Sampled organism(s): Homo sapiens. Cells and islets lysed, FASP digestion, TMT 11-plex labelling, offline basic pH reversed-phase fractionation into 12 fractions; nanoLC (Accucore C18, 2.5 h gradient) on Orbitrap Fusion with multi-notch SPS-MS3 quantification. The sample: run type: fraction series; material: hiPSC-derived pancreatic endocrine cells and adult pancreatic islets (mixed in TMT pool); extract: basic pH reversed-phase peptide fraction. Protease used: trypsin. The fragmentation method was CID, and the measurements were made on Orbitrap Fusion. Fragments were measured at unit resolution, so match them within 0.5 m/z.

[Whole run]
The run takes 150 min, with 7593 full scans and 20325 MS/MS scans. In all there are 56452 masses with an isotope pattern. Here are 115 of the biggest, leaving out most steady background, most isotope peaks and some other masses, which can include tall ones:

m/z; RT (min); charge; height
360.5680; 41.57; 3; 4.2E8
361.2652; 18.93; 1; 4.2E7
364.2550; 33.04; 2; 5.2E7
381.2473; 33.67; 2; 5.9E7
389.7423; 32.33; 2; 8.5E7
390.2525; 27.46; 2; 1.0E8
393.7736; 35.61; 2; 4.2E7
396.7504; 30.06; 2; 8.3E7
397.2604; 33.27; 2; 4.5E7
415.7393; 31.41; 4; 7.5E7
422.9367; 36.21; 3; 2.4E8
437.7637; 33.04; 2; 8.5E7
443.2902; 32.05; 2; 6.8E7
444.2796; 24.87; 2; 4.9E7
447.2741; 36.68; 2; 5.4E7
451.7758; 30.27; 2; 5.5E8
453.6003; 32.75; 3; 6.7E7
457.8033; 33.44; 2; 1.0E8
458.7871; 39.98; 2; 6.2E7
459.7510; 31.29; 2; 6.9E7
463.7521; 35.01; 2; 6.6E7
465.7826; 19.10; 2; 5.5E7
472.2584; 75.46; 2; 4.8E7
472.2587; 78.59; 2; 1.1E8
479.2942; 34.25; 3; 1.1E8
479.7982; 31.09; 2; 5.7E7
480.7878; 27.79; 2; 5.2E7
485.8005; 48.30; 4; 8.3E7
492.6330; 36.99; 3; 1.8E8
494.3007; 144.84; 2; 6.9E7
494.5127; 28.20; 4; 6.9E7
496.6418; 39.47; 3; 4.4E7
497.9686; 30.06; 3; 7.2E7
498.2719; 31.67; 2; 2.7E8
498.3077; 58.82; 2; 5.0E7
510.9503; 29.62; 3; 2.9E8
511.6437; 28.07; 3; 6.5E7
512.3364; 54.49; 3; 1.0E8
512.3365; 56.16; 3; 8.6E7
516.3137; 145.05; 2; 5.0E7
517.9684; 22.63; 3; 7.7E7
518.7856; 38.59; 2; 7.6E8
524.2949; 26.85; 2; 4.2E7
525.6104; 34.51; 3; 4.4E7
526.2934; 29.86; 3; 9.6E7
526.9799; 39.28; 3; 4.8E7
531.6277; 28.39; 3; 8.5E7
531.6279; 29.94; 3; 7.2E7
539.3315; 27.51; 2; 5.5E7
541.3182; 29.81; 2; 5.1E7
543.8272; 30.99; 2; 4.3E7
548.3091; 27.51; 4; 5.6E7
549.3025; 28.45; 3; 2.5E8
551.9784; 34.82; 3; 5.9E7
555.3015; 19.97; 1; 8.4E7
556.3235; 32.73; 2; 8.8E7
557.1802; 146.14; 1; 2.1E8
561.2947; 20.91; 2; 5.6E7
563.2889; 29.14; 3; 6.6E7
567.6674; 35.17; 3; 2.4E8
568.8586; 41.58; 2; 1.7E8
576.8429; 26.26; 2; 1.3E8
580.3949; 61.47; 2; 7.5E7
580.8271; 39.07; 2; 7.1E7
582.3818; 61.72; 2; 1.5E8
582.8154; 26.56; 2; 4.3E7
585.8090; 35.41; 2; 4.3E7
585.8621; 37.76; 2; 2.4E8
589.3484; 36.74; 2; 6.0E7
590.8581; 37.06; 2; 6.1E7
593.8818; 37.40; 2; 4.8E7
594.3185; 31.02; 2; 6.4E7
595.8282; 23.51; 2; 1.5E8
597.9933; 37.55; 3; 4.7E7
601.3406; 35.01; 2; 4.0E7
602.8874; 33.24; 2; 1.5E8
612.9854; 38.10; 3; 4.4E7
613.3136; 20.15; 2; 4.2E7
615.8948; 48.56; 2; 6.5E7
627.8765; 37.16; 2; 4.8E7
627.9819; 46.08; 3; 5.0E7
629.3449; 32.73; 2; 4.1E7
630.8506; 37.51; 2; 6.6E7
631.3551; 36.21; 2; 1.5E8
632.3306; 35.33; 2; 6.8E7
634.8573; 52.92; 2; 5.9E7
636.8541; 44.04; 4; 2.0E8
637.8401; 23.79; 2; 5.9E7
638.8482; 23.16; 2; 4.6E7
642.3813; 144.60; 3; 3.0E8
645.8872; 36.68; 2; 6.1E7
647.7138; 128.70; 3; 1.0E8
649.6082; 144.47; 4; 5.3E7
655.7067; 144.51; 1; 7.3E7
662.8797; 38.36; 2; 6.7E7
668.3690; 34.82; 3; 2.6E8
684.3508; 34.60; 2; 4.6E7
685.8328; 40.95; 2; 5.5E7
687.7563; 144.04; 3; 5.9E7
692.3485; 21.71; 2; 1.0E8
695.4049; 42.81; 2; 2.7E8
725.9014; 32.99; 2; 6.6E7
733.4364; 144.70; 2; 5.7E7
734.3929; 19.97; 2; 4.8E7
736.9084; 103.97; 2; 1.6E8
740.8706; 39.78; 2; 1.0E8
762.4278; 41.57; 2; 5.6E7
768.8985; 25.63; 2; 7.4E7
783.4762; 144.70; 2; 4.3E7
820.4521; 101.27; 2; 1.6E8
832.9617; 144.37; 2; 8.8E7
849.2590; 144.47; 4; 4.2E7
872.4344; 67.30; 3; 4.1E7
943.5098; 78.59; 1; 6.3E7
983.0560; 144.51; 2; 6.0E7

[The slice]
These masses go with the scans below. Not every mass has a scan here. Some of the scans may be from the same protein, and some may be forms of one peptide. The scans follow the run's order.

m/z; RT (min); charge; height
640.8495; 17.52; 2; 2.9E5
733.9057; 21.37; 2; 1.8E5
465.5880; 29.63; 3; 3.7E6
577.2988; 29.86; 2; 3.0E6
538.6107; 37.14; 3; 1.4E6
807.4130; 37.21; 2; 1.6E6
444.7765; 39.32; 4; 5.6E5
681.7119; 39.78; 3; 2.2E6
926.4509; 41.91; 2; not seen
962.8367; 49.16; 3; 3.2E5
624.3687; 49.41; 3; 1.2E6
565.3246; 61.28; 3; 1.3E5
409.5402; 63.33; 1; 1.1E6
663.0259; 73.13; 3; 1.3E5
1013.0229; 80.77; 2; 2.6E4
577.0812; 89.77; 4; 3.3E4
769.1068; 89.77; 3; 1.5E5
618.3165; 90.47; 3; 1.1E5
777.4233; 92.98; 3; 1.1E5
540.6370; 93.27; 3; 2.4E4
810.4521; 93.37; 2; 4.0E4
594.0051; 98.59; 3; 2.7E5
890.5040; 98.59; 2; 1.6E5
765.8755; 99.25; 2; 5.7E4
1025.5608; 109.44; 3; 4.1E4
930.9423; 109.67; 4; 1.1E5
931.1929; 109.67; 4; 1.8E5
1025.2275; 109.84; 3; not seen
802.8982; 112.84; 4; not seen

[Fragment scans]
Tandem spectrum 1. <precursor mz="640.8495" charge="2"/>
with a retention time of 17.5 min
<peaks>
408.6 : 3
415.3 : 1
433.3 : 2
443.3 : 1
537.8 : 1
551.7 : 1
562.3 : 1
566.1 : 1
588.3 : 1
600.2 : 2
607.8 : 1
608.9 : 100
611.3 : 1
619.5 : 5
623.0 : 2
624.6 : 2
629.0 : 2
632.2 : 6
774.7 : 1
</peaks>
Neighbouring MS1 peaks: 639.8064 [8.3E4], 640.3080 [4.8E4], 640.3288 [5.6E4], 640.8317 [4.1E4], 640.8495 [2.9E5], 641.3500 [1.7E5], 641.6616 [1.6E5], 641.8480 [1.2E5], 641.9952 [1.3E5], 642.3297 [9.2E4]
Interpretation: (tmt)-NVM(ox)EEGK(tmt) (0.90)
What each peak is: -

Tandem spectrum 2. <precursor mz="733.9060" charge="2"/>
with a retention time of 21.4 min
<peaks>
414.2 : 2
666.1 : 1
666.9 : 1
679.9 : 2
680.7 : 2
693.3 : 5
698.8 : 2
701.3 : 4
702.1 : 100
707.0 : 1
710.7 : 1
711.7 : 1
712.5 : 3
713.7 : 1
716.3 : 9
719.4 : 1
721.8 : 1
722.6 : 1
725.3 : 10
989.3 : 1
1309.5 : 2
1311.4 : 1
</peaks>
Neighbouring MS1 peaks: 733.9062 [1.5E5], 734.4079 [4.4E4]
Interpretation: (tmt)-ALSM(ox)NSGNAK(tmt) (0.60)
What each peak is: -

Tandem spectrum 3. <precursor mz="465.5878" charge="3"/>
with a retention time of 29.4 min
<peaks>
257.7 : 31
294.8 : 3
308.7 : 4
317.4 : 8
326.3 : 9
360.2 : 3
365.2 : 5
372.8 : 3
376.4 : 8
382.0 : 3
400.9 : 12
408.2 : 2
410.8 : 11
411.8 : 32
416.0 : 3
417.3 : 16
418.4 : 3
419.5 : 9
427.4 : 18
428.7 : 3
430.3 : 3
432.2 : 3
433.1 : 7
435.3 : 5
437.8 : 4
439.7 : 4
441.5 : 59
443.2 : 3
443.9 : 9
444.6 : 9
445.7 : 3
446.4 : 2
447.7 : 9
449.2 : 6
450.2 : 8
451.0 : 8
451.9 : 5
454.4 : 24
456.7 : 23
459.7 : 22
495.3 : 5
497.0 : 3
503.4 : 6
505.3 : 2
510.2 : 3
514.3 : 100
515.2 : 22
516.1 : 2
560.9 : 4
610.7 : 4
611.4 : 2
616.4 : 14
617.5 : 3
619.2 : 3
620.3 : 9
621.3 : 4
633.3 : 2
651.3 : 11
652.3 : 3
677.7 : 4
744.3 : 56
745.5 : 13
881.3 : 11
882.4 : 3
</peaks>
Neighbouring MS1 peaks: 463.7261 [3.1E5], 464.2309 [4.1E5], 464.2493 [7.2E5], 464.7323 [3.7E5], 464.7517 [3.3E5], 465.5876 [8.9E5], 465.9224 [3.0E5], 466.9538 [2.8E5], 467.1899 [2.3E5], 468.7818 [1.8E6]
Interpretation: (tmt)-WSIQHPGGQR (0.99)
What each peak is: 257.7 = y5 2+, 326.3 = y6 2+, 360.2 = y3, 417.3 = y4, 418.4 = y4 iso1, 441.5 = b5 2+, 459.7 = parent-H2O 3+, 503.4 = b2, 514.3 = y5, 515.2 = y5 iso1, 616.4 = b3, 617.5 = b3 iso1, 651.3 = y6, 652.3 = y6 iso1, 744.3 = b4

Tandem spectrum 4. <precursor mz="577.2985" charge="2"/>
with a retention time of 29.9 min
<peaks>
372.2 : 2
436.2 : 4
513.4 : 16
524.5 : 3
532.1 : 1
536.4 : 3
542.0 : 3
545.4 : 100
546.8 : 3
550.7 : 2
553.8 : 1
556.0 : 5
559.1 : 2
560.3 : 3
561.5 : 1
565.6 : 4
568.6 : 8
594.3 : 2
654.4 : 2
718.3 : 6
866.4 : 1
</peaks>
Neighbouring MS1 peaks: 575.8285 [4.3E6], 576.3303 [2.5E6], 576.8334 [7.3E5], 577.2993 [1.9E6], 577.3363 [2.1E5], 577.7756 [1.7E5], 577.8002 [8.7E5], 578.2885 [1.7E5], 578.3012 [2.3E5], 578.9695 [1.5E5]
Interpretation: (tmt)-IM(ox)LDNM(ox)R (0.60)
What each peak is: 436.2 = y3, 718.3 = b4

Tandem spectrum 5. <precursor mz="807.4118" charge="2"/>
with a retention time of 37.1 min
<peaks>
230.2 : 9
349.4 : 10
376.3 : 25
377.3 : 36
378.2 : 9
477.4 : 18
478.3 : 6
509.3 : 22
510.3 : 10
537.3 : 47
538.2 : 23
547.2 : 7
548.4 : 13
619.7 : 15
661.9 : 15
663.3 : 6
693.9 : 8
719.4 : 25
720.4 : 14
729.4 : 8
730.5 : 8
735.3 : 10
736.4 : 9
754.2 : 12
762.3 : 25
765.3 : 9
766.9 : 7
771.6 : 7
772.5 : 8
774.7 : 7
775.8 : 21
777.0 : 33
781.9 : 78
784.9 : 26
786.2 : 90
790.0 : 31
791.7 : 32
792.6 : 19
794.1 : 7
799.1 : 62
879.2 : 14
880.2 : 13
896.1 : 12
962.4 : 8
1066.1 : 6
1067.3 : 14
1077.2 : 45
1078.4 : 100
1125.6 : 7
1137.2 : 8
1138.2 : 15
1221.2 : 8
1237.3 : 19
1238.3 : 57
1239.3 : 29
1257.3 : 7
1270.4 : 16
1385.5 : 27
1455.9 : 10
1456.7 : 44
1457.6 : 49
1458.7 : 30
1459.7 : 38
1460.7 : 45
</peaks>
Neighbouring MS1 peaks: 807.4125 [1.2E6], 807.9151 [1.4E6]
Interpretation: (tmt)-FC(cam)PTC(cam)GNATK(tmt) (0.99)
What each peak is: 349.4 = a1, 376.3 = y1, 377.3 = b1, 378.2 = b1 iso1, 477.4 = y2, 478.3 = y2 iso1, 509.3 = a2, 537.3 = b2, 548.4 = y3, 719.4 = y5, 720.4 = y5 iso1, 735.3 = b4, 962.4 = y7-H2O

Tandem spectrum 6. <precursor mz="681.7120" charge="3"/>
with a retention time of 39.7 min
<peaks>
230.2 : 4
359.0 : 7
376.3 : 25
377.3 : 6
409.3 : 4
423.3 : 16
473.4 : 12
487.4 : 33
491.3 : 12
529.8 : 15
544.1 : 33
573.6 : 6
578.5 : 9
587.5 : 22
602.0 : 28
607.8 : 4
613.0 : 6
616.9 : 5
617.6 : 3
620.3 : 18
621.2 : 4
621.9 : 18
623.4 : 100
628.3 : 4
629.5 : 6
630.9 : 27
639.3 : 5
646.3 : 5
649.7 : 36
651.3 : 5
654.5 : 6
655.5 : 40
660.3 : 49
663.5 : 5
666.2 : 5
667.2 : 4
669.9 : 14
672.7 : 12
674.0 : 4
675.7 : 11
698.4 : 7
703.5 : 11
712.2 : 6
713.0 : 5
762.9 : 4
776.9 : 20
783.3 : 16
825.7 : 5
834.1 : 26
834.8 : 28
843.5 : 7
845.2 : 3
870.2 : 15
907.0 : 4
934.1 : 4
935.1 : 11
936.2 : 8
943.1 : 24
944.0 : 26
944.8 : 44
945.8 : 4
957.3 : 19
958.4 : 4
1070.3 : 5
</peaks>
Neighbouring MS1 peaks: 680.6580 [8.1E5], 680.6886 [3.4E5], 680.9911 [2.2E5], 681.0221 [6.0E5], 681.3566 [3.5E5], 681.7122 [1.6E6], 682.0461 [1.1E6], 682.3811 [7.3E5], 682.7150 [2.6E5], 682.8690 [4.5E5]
Interpretation: (tmt)-K(tmt)EEQLSSYEDK(tmt) (0.99)
What each peak is: 376.3 = y1, 377.3 = y1 iso1, 423.3 = b3 2+, 487.4 = b4 2+, 491.3 = y2, 544.1 = b5 2+, 578.5 = b6-H2O 2+, 587.5 = b1 or b6 2+, 620.3 = y3, 621.2 = y3 iso1, 621.9 = b7-H2O 2+, 630.9 = b7 2+, 655.5 = y9-H2O 2+, 675.7 = parent-H2O 3+, 698.4 = b2-H2O, 703.5 = b8-H2O 2+, 776.9 = b9 2+, 783.3 = y4, 834.8 = b10 2+, 870.2 = y5, 957.3 = y6, 958.4 = y6 iso1

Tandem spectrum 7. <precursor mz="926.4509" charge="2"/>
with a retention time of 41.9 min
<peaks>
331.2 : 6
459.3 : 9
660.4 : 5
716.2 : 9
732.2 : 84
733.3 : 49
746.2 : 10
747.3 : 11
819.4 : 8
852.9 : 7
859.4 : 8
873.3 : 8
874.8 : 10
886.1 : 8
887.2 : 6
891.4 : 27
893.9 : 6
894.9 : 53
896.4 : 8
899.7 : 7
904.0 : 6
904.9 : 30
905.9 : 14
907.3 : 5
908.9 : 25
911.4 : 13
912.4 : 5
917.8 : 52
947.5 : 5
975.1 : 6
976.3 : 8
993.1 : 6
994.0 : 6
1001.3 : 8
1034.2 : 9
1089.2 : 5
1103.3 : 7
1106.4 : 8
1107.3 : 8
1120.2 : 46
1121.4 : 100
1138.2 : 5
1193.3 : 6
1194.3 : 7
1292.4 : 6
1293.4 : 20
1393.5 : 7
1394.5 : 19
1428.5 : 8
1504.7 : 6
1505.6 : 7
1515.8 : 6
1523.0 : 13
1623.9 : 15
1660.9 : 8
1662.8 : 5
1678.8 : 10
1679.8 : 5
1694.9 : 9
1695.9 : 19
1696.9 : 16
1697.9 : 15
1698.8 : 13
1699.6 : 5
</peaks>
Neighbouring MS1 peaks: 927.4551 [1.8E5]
Interpretation: (tmt)-TQTGDSSSISSFSYR (0.99)
What each peak is: 331.2 = b1, 459.3 = b2, 732.2 = b5, 733.3 = b5 iso1, 746.2 = y6, 819.4 = b6, 859.4 = y7, 917.8 = parent-H2O 2+, 976.3 = b8-NH3, 1103.3 = y10-NH3, 1106.4 = b9, 1120.2 = y10, 1193.3 = b10, 1292.4 = y12, 1393.5 = y13

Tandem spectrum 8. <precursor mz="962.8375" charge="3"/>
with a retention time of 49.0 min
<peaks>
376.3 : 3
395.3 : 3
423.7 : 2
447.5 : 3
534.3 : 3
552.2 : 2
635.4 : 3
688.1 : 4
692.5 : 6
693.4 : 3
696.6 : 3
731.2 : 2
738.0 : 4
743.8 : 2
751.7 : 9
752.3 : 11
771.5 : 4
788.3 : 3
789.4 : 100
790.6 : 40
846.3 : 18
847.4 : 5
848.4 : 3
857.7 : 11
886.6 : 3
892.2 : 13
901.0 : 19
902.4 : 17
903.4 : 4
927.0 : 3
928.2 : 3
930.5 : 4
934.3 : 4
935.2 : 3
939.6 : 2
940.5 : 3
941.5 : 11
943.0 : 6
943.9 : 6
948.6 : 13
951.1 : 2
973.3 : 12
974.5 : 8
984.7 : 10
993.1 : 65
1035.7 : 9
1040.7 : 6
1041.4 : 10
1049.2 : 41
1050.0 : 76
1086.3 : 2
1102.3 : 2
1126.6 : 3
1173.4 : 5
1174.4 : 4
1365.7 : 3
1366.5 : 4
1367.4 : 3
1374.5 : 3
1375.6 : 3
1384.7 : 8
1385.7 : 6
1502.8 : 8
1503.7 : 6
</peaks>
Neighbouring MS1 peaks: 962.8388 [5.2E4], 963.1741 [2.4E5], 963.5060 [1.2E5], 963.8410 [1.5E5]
Interpretation: (tmt)-SREEDQQASNQPNSIALPGTSAK(tmt) (0.99)
What each peak is: 376.3 = y1, 395.3 = y6 2+, 423.7 = b5 2+, 447.5 = y2, 534.3 = y3, 635.4 = y4, 692.5 = y5, 693.4 = y5 iso1, 731.2 = b4, 752.3 = b11 2+, 771.5 = y6-H2O, 789.4 = y6, 790.6 = y6 iso1, 846.3 = b5, 847.4 = b5 iso1, 901.0 = b14 2+, 902.4 = y7, 903.4 = y7 iso1, 948.6 = b15-H2O 2+ or y17-NH3 2+, 973.3 = y8, 993.1 = b16 2+, 1050.0 = b17 2+, 1126.6 = b19 2+, 1374.5 = b10, 1375.6 = b10 iso1, 1384.7 = y12, 1385.7 = y12 iso1, 1502.8 = b11, 1503.7 = b11 iso1

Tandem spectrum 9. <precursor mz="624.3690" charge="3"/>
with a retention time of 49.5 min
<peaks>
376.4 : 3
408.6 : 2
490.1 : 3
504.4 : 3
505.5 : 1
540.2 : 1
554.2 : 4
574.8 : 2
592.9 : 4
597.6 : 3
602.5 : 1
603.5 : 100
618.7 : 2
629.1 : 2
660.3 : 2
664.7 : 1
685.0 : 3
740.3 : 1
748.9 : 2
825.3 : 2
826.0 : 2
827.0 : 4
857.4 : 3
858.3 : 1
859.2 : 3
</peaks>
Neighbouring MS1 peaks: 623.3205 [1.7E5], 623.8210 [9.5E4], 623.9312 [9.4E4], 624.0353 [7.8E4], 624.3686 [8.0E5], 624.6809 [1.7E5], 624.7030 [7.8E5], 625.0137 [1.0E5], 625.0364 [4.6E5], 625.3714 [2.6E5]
Interpretation: (tmt)-VK(tmt)EYQM(ox)ELK(tmt) (0.90)
What each peak is: 376.4 = y1, 490.1 = b4 2+, 554.2 = b5 2+

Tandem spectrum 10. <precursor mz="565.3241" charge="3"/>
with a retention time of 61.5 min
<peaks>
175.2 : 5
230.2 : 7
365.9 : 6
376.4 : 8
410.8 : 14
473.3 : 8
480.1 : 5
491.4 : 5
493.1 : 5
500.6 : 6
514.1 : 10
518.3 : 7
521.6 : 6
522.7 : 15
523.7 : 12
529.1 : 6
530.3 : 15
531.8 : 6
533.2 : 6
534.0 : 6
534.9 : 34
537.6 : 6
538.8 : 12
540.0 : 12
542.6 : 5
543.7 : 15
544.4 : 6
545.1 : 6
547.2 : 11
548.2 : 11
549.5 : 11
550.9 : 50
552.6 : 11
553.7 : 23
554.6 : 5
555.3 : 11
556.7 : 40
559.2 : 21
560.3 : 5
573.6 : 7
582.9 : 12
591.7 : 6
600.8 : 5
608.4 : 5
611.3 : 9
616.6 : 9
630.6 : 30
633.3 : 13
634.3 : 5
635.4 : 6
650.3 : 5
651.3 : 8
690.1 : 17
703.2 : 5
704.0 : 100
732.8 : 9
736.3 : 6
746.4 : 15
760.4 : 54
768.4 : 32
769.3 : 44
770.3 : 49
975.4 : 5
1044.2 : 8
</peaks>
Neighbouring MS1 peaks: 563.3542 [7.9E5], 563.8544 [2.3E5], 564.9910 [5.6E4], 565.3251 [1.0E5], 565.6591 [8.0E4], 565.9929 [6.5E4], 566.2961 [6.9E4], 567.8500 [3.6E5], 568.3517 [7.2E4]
Interpretation: (tmt)-YTRPPNTSLFIR (0.99)
What each peak is: 175.2 = y1, 480.1 = b6 2+, 522.7 = y9 2+, 530.3 = b7 2+ or y4-H2O, 600.8 = y10 2+, 630.6 = b9 2+, 633.3 = b3-NH3, 634.3 = b3-NH3 iso1, 635.4 = y5, 650.3 = b3, 651.3 = y11 2+, 704.0 = b10 2+, 760.4 = b11 2+

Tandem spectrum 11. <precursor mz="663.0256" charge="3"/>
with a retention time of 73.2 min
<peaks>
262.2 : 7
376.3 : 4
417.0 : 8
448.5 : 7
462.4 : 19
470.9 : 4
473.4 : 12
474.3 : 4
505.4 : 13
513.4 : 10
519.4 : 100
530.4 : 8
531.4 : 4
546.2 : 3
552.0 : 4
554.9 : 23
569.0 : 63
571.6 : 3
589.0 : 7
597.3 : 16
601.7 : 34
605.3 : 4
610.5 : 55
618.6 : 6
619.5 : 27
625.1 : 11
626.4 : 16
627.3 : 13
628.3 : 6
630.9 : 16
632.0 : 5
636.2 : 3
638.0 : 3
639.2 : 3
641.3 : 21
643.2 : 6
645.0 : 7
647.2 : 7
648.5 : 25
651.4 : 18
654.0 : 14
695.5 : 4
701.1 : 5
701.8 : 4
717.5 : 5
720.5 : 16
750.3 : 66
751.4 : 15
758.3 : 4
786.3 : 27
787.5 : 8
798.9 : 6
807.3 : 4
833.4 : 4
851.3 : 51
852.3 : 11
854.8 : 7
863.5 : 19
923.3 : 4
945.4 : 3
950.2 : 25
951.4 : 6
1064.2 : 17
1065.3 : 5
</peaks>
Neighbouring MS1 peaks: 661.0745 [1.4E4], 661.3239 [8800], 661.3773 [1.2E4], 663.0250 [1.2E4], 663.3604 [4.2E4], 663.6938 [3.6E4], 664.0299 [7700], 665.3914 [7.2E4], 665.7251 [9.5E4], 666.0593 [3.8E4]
Interpretation: (tmt)-AIVLC(cam)HNVTPVYESR (0.99)
What each peak is: 262.2 = y2, 462.4 = b6 2+, 513.4 = b3, 519.4 = b7 2+, 569.0 = b8 2+, 601.7 = y10 2+, 610.5 = b9-H2O 2+, 619.5 = b9 2+, 626.4 = b4, 636.2 = y5-NH3, 717.5 = b11 2+, 750.3 = y6, 751.4 = y6 iso1, 786.3 = b5, 798.9 = b12 2+, 851.3 = y7, 852.3 = y7 iso1, 863.5 = b13 2+, 923.3 = b6, 950.2 = y8, 951.4 = y8 iso1, 1064.2 = y9, 1065.3 = y9 iso1

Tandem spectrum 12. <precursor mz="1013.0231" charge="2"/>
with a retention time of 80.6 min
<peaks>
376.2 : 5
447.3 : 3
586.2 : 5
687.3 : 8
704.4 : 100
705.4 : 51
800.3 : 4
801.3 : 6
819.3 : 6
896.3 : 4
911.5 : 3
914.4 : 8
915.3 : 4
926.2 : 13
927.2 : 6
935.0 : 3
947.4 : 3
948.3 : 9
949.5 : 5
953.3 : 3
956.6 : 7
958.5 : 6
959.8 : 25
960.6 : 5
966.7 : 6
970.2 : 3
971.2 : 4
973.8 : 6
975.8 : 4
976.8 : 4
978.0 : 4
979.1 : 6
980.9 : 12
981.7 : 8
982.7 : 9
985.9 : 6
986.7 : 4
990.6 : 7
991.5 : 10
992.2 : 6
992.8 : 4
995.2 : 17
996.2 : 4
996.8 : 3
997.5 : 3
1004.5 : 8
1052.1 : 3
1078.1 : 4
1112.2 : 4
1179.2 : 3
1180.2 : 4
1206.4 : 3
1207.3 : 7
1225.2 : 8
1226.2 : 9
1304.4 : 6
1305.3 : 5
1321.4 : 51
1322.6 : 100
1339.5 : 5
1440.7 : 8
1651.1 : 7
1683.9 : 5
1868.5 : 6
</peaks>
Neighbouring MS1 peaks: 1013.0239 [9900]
Interpretation: (tmt)-INETINYEDPC(cam)AK(tmt) (0.99)
What each peak is: 376.2 = y1, 447.3 = y2, 586.2 = b3, 704.4 = y4, 705.4 = y4 iso1, 800.3 = b5, 801.3 = y5-H2O, 819.3 = y5, 896.3 = b6-H2O, 914.4 = b6, 915.3 = b6 iso1, 948.3 = y6, 949.5 = y6 iso1, 1206.4 = b8, 1207.3 = y8-H2O, 1225.2 = y8, 1304.4 = b9-NH3, 1305.3 = b9-NH3 iso1, 1321.4 = b9

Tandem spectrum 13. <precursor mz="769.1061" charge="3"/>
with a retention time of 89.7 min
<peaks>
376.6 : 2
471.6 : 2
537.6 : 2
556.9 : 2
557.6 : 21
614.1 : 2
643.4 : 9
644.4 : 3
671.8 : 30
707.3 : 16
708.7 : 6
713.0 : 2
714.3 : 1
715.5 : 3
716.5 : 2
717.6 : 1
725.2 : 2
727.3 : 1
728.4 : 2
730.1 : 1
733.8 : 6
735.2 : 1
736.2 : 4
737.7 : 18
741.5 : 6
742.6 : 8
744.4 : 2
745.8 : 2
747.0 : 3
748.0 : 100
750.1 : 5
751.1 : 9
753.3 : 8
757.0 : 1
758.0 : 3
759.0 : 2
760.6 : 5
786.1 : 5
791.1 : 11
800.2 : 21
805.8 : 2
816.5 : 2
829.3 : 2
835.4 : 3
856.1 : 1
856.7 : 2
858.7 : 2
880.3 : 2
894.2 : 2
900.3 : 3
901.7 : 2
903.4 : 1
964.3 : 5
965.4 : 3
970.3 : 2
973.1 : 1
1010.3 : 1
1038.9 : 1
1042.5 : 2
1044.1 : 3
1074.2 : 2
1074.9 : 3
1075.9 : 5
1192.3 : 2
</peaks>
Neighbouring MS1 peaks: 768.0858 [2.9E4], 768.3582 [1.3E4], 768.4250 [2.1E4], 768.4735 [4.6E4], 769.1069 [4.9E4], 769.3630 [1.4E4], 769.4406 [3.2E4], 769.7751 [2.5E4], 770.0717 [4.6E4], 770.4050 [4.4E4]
Interpretation: (tmt)-GPSLK(tmt)GDLDASVPSM(ox)K(tmt) (0.90)
What each peak is: 557.6 = b7 2+, 671.8 = b9 2+, 707.3 = y4 or b10 2+, 741.5 = b11-H2O 2+, 791.1 = b12-H2O 2+, 800.2 = b12 2+

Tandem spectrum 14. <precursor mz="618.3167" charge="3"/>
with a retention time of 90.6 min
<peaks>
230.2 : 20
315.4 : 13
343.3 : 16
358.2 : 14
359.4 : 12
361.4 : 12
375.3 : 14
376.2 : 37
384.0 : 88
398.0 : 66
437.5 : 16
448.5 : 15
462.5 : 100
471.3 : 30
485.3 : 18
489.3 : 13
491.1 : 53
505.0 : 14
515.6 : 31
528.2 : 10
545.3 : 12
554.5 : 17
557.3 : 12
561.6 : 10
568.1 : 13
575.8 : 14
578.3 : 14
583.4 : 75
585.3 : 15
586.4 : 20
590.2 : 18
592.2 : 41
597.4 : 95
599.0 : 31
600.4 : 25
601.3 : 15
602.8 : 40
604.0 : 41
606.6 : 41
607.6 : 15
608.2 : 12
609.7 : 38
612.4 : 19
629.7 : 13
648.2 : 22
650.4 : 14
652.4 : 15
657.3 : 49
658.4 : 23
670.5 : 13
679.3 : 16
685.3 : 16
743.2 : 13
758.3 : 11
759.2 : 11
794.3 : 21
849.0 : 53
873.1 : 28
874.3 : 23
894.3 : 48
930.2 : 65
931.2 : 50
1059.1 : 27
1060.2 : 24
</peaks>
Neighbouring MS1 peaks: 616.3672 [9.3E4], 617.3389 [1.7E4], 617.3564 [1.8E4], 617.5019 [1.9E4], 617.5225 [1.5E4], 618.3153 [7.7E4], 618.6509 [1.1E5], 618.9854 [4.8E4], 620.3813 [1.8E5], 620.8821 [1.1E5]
Interpretation: (tmt)-QLWHEGPQYFYR (0.99)
What each peak is: 398.0 = b4 2+, 437.5 = y6 2+, 462.5 = b5 2+, 471.3 = b2, 491.1 = b6 2+, 599.0 = y9 2+, 612.4 = parent-H2O 3+, 648.2 = y4, 657.3 = b3, 658.4 = b3 iso1, 759.2 = y5-NH3, 794.3 = b4, 873.1 = y6, 930.2 = y7, 1059.1 = y8

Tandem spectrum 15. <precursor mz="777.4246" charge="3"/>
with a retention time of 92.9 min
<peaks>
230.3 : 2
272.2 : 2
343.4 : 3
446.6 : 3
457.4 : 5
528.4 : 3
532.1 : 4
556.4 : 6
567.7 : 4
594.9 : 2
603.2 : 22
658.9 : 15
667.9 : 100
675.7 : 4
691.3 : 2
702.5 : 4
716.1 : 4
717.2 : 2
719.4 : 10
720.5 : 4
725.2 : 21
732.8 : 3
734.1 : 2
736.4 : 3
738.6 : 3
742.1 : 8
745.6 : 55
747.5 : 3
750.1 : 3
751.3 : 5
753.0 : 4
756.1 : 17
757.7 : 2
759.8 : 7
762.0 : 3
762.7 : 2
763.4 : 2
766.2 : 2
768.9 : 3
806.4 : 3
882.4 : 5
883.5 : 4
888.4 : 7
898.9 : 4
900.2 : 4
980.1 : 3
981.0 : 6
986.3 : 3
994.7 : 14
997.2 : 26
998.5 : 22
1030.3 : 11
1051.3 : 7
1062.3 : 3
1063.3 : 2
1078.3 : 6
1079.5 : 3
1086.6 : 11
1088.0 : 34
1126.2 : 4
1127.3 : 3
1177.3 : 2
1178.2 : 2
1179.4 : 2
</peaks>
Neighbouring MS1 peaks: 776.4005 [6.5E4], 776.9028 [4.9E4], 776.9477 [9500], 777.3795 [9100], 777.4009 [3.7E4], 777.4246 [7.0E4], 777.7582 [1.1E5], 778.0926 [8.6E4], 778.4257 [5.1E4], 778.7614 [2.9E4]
Interpretation: (tmt)-INVYYN(deam)EAAGNK(tmt)YVPR (0.75); or (tmt)-INVYYNEAAGN(deam)K(tmt)YVPR (0.20)
Too few site-determining ions to place the modification firmly.
What each peak is (first sequence): 272.2 = y2, 343.4 = b1, 457.4 = b2, 556.4 = b3, 603.2 = y9 2+, 667.9 = y10 2+, 702.5 = b4-NH3, 719.4 = b4, 725.2 = y11 2+, 806.4 = y12 2+, 882.4 = b5, 898.9 = b12 2+, 994.7 = y15 2+, 997.2 = b6, 1030.3 = b14 2+

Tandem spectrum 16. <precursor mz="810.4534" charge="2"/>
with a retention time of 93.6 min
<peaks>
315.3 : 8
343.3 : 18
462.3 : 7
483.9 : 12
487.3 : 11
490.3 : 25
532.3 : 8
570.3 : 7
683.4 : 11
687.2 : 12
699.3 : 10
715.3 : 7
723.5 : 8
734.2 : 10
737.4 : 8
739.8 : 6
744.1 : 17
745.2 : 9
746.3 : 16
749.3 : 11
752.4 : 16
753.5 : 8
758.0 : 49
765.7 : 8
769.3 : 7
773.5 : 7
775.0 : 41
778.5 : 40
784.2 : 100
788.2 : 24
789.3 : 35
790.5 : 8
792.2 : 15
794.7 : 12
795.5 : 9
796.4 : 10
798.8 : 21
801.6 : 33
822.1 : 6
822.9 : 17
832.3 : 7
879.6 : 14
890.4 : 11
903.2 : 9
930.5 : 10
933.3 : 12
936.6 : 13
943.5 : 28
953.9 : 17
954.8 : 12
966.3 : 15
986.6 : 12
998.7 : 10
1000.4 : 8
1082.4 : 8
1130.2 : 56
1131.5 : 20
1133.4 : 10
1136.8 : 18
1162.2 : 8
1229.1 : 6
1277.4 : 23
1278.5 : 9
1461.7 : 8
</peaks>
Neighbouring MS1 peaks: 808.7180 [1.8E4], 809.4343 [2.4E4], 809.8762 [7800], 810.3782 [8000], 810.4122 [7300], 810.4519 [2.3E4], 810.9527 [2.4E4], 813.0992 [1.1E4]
Interpretation: (tmt)-LFPSASATEAIQR (0.99)
What each peak is: 315.3 = a1, 343.3 = b1, 462.3 = a2, 487.3 = y4, 490.3 = b2, 570.3 = b3-NH3, 788.2 = y7, 801.6 = parent-H2O 2+, 832.3 = b6, 903.2 = b7, 1130.2 = y11, 1133.4 = b9, 1277.4 = y12, 1278.5 = y12 iso1

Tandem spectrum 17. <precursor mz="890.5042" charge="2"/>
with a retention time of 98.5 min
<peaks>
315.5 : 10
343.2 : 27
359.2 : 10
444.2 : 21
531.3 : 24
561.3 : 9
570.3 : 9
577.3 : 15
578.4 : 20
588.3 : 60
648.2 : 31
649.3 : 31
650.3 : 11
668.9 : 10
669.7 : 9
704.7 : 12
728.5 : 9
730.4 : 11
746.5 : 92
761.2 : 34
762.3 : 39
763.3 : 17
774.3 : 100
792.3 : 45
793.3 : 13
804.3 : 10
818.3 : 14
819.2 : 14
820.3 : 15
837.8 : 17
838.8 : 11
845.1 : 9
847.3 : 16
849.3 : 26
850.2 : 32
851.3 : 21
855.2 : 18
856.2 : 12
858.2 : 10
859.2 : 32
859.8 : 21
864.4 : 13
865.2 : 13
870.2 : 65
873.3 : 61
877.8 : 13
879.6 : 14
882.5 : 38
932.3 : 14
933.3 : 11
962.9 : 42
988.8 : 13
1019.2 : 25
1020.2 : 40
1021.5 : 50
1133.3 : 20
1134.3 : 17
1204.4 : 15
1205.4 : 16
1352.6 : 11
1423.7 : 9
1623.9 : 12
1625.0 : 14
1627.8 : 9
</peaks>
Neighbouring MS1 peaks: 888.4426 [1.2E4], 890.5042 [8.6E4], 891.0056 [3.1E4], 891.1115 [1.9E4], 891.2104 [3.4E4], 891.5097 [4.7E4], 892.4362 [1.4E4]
Interpretation: (tmt)-EAFAIGLGGGSASGK(tmt) (0.99)
What each peak is: 359.2 = b1 or y1-NH3, 577.3 = b3, 648.2 = b4, 761.2 = b5, 792.3 = y7, 793.3 = y7 iso1, 818.3 = b6, 849.3 = y8

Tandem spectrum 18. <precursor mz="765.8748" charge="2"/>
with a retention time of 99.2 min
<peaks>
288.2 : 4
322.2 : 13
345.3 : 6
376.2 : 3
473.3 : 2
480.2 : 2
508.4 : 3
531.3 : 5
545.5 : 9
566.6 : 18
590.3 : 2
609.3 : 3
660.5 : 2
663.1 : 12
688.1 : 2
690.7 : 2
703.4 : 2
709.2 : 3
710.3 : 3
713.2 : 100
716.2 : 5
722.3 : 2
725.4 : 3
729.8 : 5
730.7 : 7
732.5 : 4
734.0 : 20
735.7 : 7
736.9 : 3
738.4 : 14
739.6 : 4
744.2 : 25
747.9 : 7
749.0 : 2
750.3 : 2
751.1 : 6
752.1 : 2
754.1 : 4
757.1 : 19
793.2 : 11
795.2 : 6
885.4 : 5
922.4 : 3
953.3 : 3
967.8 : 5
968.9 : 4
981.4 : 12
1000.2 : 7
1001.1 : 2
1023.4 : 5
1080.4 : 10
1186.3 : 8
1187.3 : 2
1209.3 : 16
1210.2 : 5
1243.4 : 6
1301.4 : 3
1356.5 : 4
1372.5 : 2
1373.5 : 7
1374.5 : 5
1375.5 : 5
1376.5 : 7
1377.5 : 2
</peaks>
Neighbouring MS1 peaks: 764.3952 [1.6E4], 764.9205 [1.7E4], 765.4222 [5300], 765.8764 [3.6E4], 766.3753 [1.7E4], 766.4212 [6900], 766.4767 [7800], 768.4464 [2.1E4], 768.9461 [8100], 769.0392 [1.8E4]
Interpretation: (tmt)-DYTEGWVEFR (0.99)
What each peak is: 322.2 = y2, 345.3 = b1, 480.2 = a2, 508.4 = b2, 609.3 = b3, 738.4 = b4, 739.6 = b4 iso1, 757.1 = parent-H2O 2+, 793.2 = y6, 795.2 = b5, 922.4 = y7, 981.4 = b6, 1023.4 = y8, 1080.4 = b7, 1209.3 = b8, 1210.2 = b8 iso1, 1356.5 = b9

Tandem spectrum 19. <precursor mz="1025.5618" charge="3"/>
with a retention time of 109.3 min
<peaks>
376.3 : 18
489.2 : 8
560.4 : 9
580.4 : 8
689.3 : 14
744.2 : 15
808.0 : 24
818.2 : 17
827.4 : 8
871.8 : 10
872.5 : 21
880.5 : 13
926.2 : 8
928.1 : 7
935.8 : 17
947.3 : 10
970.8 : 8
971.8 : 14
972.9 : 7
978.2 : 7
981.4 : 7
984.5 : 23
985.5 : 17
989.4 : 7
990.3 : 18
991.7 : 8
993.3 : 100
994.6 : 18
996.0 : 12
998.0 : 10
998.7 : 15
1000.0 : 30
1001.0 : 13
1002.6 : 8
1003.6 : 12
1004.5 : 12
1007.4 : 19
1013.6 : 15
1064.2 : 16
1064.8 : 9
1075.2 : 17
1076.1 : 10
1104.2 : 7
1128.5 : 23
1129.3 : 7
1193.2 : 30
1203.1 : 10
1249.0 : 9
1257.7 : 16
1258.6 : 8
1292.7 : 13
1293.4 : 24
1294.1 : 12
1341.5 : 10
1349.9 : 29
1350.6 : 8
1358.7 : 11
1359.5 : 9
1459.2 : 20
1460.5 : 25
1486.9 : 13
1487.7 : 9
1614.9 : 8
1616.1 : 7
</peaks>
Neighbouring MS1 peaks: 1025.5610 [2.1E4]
Interpretation: (tmt)-LK(tmt)EAEESLQQQQQEQEEALK(tmt) selected as M+1 (0.99)
What each peak is: 376.3 = y1, 489.2 = y2, 560.4 = y3, 689.3 = y4, 808.0 = b10 2+, 818.2 = y5, 871.8 = b11 2+, 935.8 = b12 2+, 1000.0 = b13 2+, 1064.8 = b14 2+, 1128.5 = b15 2+, 1193.2 = b16 2+, 1257.7 = b17 2+, 1293.4 = b18 2+, 1349.9 = b19 2+, 1358.7 = b8, 1359.5 = b8 iso1, 1486.9 = b9, 1487.7 = b9 iso1, 1614.9 = b10, 1616.1 = b10 iso1

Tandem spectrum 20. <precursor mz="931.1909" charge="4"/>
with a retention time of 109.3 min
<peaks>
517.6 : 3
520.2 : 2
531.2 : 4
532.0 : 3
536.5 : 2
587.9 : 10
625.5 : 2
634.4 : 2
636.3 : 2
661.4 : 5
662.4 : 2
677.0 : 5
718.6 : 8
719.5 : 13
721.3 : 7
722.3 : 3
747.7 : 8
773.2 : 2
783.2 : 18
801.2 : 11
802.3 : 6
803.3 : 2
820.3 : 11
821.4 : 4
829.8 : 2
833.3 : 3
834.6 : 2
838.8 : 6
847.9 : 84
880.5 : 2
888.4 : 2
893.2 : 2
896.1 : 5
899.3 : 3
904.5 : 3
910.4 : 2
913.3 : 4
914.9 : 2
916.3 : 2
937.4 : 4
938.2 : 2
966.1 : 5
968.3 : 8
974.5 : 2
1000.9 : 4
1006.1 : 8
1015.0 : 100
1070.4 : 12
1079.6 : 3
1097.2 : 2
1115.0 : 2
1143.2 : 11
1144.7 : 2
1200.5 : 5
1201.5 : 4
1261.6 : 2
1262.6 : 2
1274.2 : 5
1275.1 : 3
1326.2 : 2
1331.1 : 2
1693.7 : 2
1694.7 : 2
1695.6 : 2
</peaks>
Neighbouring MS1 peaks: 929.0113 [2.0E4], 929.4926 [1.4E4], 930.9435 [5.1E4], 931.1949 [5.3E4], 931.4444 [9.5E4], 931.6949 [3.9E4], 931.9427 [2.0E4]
Interpretation: (tmt)-C(cam)C(cam)N(deam)HPYLFDGAEPGPPYTTDEHIVSNSGK(tmt) (0.45); or (tmt)-C(cam)C(cam)NHPYLFDGAEPGPPYTTDEHIVSNSGK(tmt) selected as M+1 (0.30); or (tmt)-C(cam)C(cam)NHPYLFDGAEPGPPYTTDEHIVSN(deam)SGK(tmt) (0.10)
What each peak is (first sequence): 587.9 = b7 2+, 634.4 = y4, 719.5 = b9 2+, 721.3 = y5, 722.3 = y5 iso1, 747.7 = b10 2+, 783.2 = b11 2+, 820.3 = y6, 821.4 = y6 iso1, 847.9 = b12 2+, 899.3 = b5, 937.4 = y15 2+, 966.1 = y16 2+, 1015.0 = y17 2+, 1070.4 = y8, 1143.2 = y20 2+, 1200.5 = y21 2+, 1274.2 = y22 2+

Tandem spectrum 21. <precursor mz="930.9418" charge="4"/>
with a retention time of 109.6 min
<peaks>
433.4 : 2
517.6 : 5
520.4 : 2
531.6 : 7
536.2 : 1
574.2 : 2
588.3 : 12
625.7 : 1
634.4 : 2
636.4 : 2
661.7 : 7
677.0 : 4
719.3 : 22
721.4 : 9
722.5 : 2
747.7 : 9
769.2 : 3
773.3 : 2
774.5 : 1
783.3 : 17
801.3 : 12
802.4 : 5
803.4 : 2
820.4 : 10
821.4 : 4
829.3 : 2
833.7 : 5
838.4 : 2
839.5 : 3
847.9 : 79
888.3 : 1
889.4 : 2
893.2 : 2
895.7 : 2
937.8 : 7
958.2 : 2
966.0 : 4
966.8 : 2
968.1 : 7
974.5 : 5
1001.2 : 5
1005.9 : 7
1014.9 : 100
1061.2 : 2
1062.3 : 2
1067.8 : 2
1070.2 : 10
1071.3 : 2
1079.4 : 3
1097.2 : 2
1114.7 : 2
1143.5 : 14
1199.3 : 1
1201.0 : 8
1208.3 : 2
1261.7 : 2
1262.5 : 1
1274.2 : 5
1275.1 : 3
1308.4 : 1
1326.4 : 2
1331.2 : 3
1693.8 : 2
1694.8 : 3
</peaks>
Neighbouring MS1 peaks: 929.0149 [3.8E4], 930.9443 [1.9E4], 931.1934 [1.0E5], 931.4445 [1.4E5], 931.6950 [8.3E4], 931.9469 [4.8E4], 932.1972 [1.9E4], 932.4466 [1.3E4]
Interpretation: (tmt)-C(cam)C(cam)NHPYLFDGAEPGPPYTTDEHIVSNSGK(tmt) (0.99)
What each peak is: 634.4 = y4, 677.0 = y17 3+, 719.3 = b9 2+, 721.4 = y5, 722.5 = y5 iso1, 747.7 = b10 2+, 783.3 = b4-H2O or b11 2+, 801.3 = b4, 820.4 = y6, 821.4 = y6 iso1, 966.0 = y16 2+, 1014.9 = y17 2+, 1070.2 = y18-H2O 2+ or y8, 1143.5 = y20 2+, 1201.0 = y21 2+, 1261.7 = b20 2+, 1274.2 = y22 2+, 1693.8 = b12, 1694.8 = b12 iso1

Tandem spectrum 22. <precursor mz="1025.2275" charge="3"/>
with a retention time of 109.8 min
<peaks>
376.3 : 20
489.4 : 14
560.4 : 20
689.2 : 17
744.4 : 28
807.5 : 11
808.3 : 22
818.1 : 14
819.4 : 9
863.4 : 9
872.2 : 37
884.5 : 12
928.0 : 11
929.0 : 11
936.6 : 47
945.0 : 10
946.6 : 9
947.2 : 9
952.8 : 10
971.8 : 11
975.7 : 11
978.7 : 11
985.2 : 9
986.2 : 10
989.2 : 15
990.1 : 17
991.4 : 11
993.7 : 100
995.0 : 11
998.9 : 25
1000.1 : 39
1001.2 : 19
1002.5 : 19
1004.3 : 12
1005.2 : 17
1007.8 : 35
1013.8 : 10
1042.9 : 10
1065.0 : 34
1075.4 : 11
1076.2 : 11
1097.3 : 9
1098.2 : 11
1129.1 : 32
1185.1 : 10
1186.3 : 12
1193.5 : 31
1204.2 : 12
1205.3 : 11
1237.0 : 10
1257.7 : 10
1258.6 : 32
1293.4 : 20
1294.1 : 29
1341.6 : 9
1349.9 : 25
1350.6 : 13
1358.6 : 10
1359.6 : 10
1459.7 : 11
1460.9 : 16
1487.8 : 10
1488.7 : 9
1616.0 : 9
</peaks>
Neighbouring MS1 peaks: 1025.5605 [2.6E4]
Interpretation: (tmt)-LK(tmt)EAEESLQQQQQEQEEALK(tmt) (0.99)
What each peak is: 376.3 = y1, 489.4 = y2, 560.4 = y3, 689.2 = y4, 808.3 = b10 2+, 818.1 = y5, 872.2 = b11 2+, 946.6 = y6, 1000.1 = b13 2+, 1065.0 = b14 2+, 1075.4 = y7, 1193.5 = b16 2+, 1257.7 = b17 2+, 1293.4 = b18 2+, 1341.6 = b8-NH3, 1349.9 = b19 2+, 1358.6 = b8, 1359.6 = b8 iso1, 1459.7 = y10

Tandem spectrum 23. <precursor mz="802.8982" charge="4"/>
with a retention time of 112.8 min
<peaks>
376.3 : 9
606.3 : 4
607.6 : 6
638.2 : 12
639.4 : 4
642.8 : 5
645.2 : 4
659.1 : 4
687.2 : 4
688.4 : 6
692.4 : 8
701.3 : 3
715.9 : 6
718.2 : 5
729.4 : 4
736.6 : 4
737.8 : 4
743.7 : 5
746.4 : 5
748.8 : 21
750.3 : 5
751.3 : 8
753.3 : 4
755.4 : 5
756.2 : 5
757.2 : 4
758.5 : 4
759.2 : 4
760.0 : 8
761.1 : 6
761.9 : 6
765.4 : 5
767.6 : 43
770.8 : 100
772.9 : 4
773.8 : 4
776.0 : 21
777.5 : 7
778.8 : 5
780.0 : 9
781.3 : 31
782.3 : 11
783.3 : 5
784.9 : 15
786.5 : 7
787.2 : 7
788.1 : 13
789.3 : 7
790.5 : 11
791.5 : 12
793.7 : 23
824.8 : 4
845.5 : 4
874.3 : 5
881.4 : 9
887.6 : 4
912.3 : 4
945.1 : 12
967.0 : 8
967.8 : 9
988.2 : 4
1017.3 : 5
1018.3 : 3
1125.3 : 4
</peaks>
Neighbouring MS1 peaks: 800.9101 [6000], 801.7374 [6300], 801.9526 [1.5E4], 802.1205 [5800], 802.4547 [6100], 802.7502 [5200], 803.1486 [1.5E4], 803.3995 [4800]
Interpretation: no reliable match

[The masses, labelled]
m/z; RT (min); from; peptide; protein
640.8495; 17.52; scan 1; (tmt)-NVM(ox)EEGK(tmt); COPB2
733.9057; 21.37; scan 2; (tmt)-ALSM(ox)NSGNAK(tmt) (uncertain); SLC4A8, if the peptide is right
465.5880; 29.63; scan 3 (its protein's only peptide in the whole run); (tmt)-WSIQHPGGQR; FADS2 (rests on one peptide)
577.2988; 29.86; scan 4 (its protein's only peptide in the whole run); (tmt)-IM(ox)LDNM(ox)R (uncertain); SCRN3, if the peptide is right (rests on one peptide)
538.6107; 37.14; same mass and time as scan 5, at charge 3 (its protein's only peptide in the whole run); (tmt)-FC(cam)PTC(cam)GNATK(tmt); NUDT12 (rests on one peptide)
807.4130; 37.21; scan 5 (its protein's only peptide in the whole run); (tmt)-FC(cam)PTC(cam)GNATK(tmt); NUDT12 (rests on one peptide)
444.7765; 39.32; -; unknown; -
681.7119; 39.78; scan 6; (tmt)-K(tmt)EEQLSSYEDK(tmt); RAD50
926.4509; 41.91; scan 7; (tmt)-TQTGDSSSISSFSYR; GRIPAP1
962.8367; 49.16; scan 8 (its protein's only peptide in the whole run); (tmt)-SREEDQQASNQPNSIALPGTSAK(tmt); DPPA4 (rests on one peptide)
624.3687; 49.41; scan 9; (tmt)-VK(tmt)EYQM(ox)ELK(tmt); RAD50
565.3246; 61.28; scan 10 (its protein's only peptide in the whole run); (tmt)-YTRPPNTSLFIR; SRSF12 (rests on one peptide)
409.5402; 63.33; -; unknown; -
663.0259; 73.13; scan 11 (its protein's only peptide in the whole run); (tmt)-AIVLC(cam)HNVTPVYESR; ATP9B (rests on one peptide)
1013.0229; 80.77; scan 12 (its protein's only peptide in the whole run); (tmt)-INETINYEDPC(cam)AK(tmt); RANBP6 (rests on one peptide)
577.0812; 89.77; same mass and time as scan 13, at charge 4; (tmt)-GPSLK(tmt)GDLDASVPSM(ox)K(tmt); AHNAK
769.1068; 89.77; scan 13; (tmt)-GPSLK(tmt)GDLDASVPSM(ox)K(tmt); AHNAK
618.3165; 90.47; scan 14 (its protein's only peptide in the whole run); (tmt)-QLWHEGPQYFYR; SLC25A53 (rests on one peptide)
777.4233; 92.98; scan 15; (tmt)-INVYYN(deam)EAAGNK(tmt)YVPR (site uncertain); TUBB2A
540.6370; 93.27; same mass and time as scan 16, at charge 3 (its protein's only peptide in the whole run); (tmt)-LFPSASATEAIQR; NLRX1 (rests on one peptide)
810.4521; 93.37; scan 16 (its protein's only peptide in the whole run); (tmt)-LFPSASATEAIQR; NLRX1 (rests on one peptide)
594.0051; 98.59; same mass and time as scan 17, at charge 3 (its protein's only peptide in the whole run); (tmt)-EAFAIGLGGGSASGK(tmt); UCKL1 (rests on one peptide)
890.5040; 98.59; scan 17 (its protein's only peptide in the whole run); (tmt)-EAFAIGLGGGSASGK(tmt); UCKL1 (rests on one peptide)
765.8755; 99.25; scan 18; (tmt)-DYTEGWVEFR; ABT1
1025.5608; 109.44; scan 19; (tmt)-LK(tmt)EAEESLQQQQQEQEEALK(tmt) selected as M+1; GRIPAP1
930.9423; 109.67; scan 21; (tmt)-C(cam)C(cam)NHPYLFDGAEPGPPYTTDEHIVSNSGK(tmt); SMARCA1
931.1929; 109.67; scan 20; (tmt)-C(cam)C(cam)N(deam)HPYLFDGAEPGPPYTTDEHIVSNSGK(tmt) (modification uncertain); SMARCA1
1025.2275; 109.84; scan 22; (tmt)-LK(tmt)EAEESLQQQQQEQEEALK(tmt); GRIPAP1
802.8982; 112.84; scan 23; unknown; -

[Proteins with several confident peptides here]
- Scans 6 and 9: 2 peptides of DNA repair protein RAD50 (RAD50, Q92878). These scans cover residues 203-211 and 618-628 of its 1312 residues.
- Scans 7, 19 and 22: 2 peptides of GRIP1-associated protein 1 (GRIPAP1, Q4V328). These scans cover residues 529-548 and 659-673 of its 841 residues.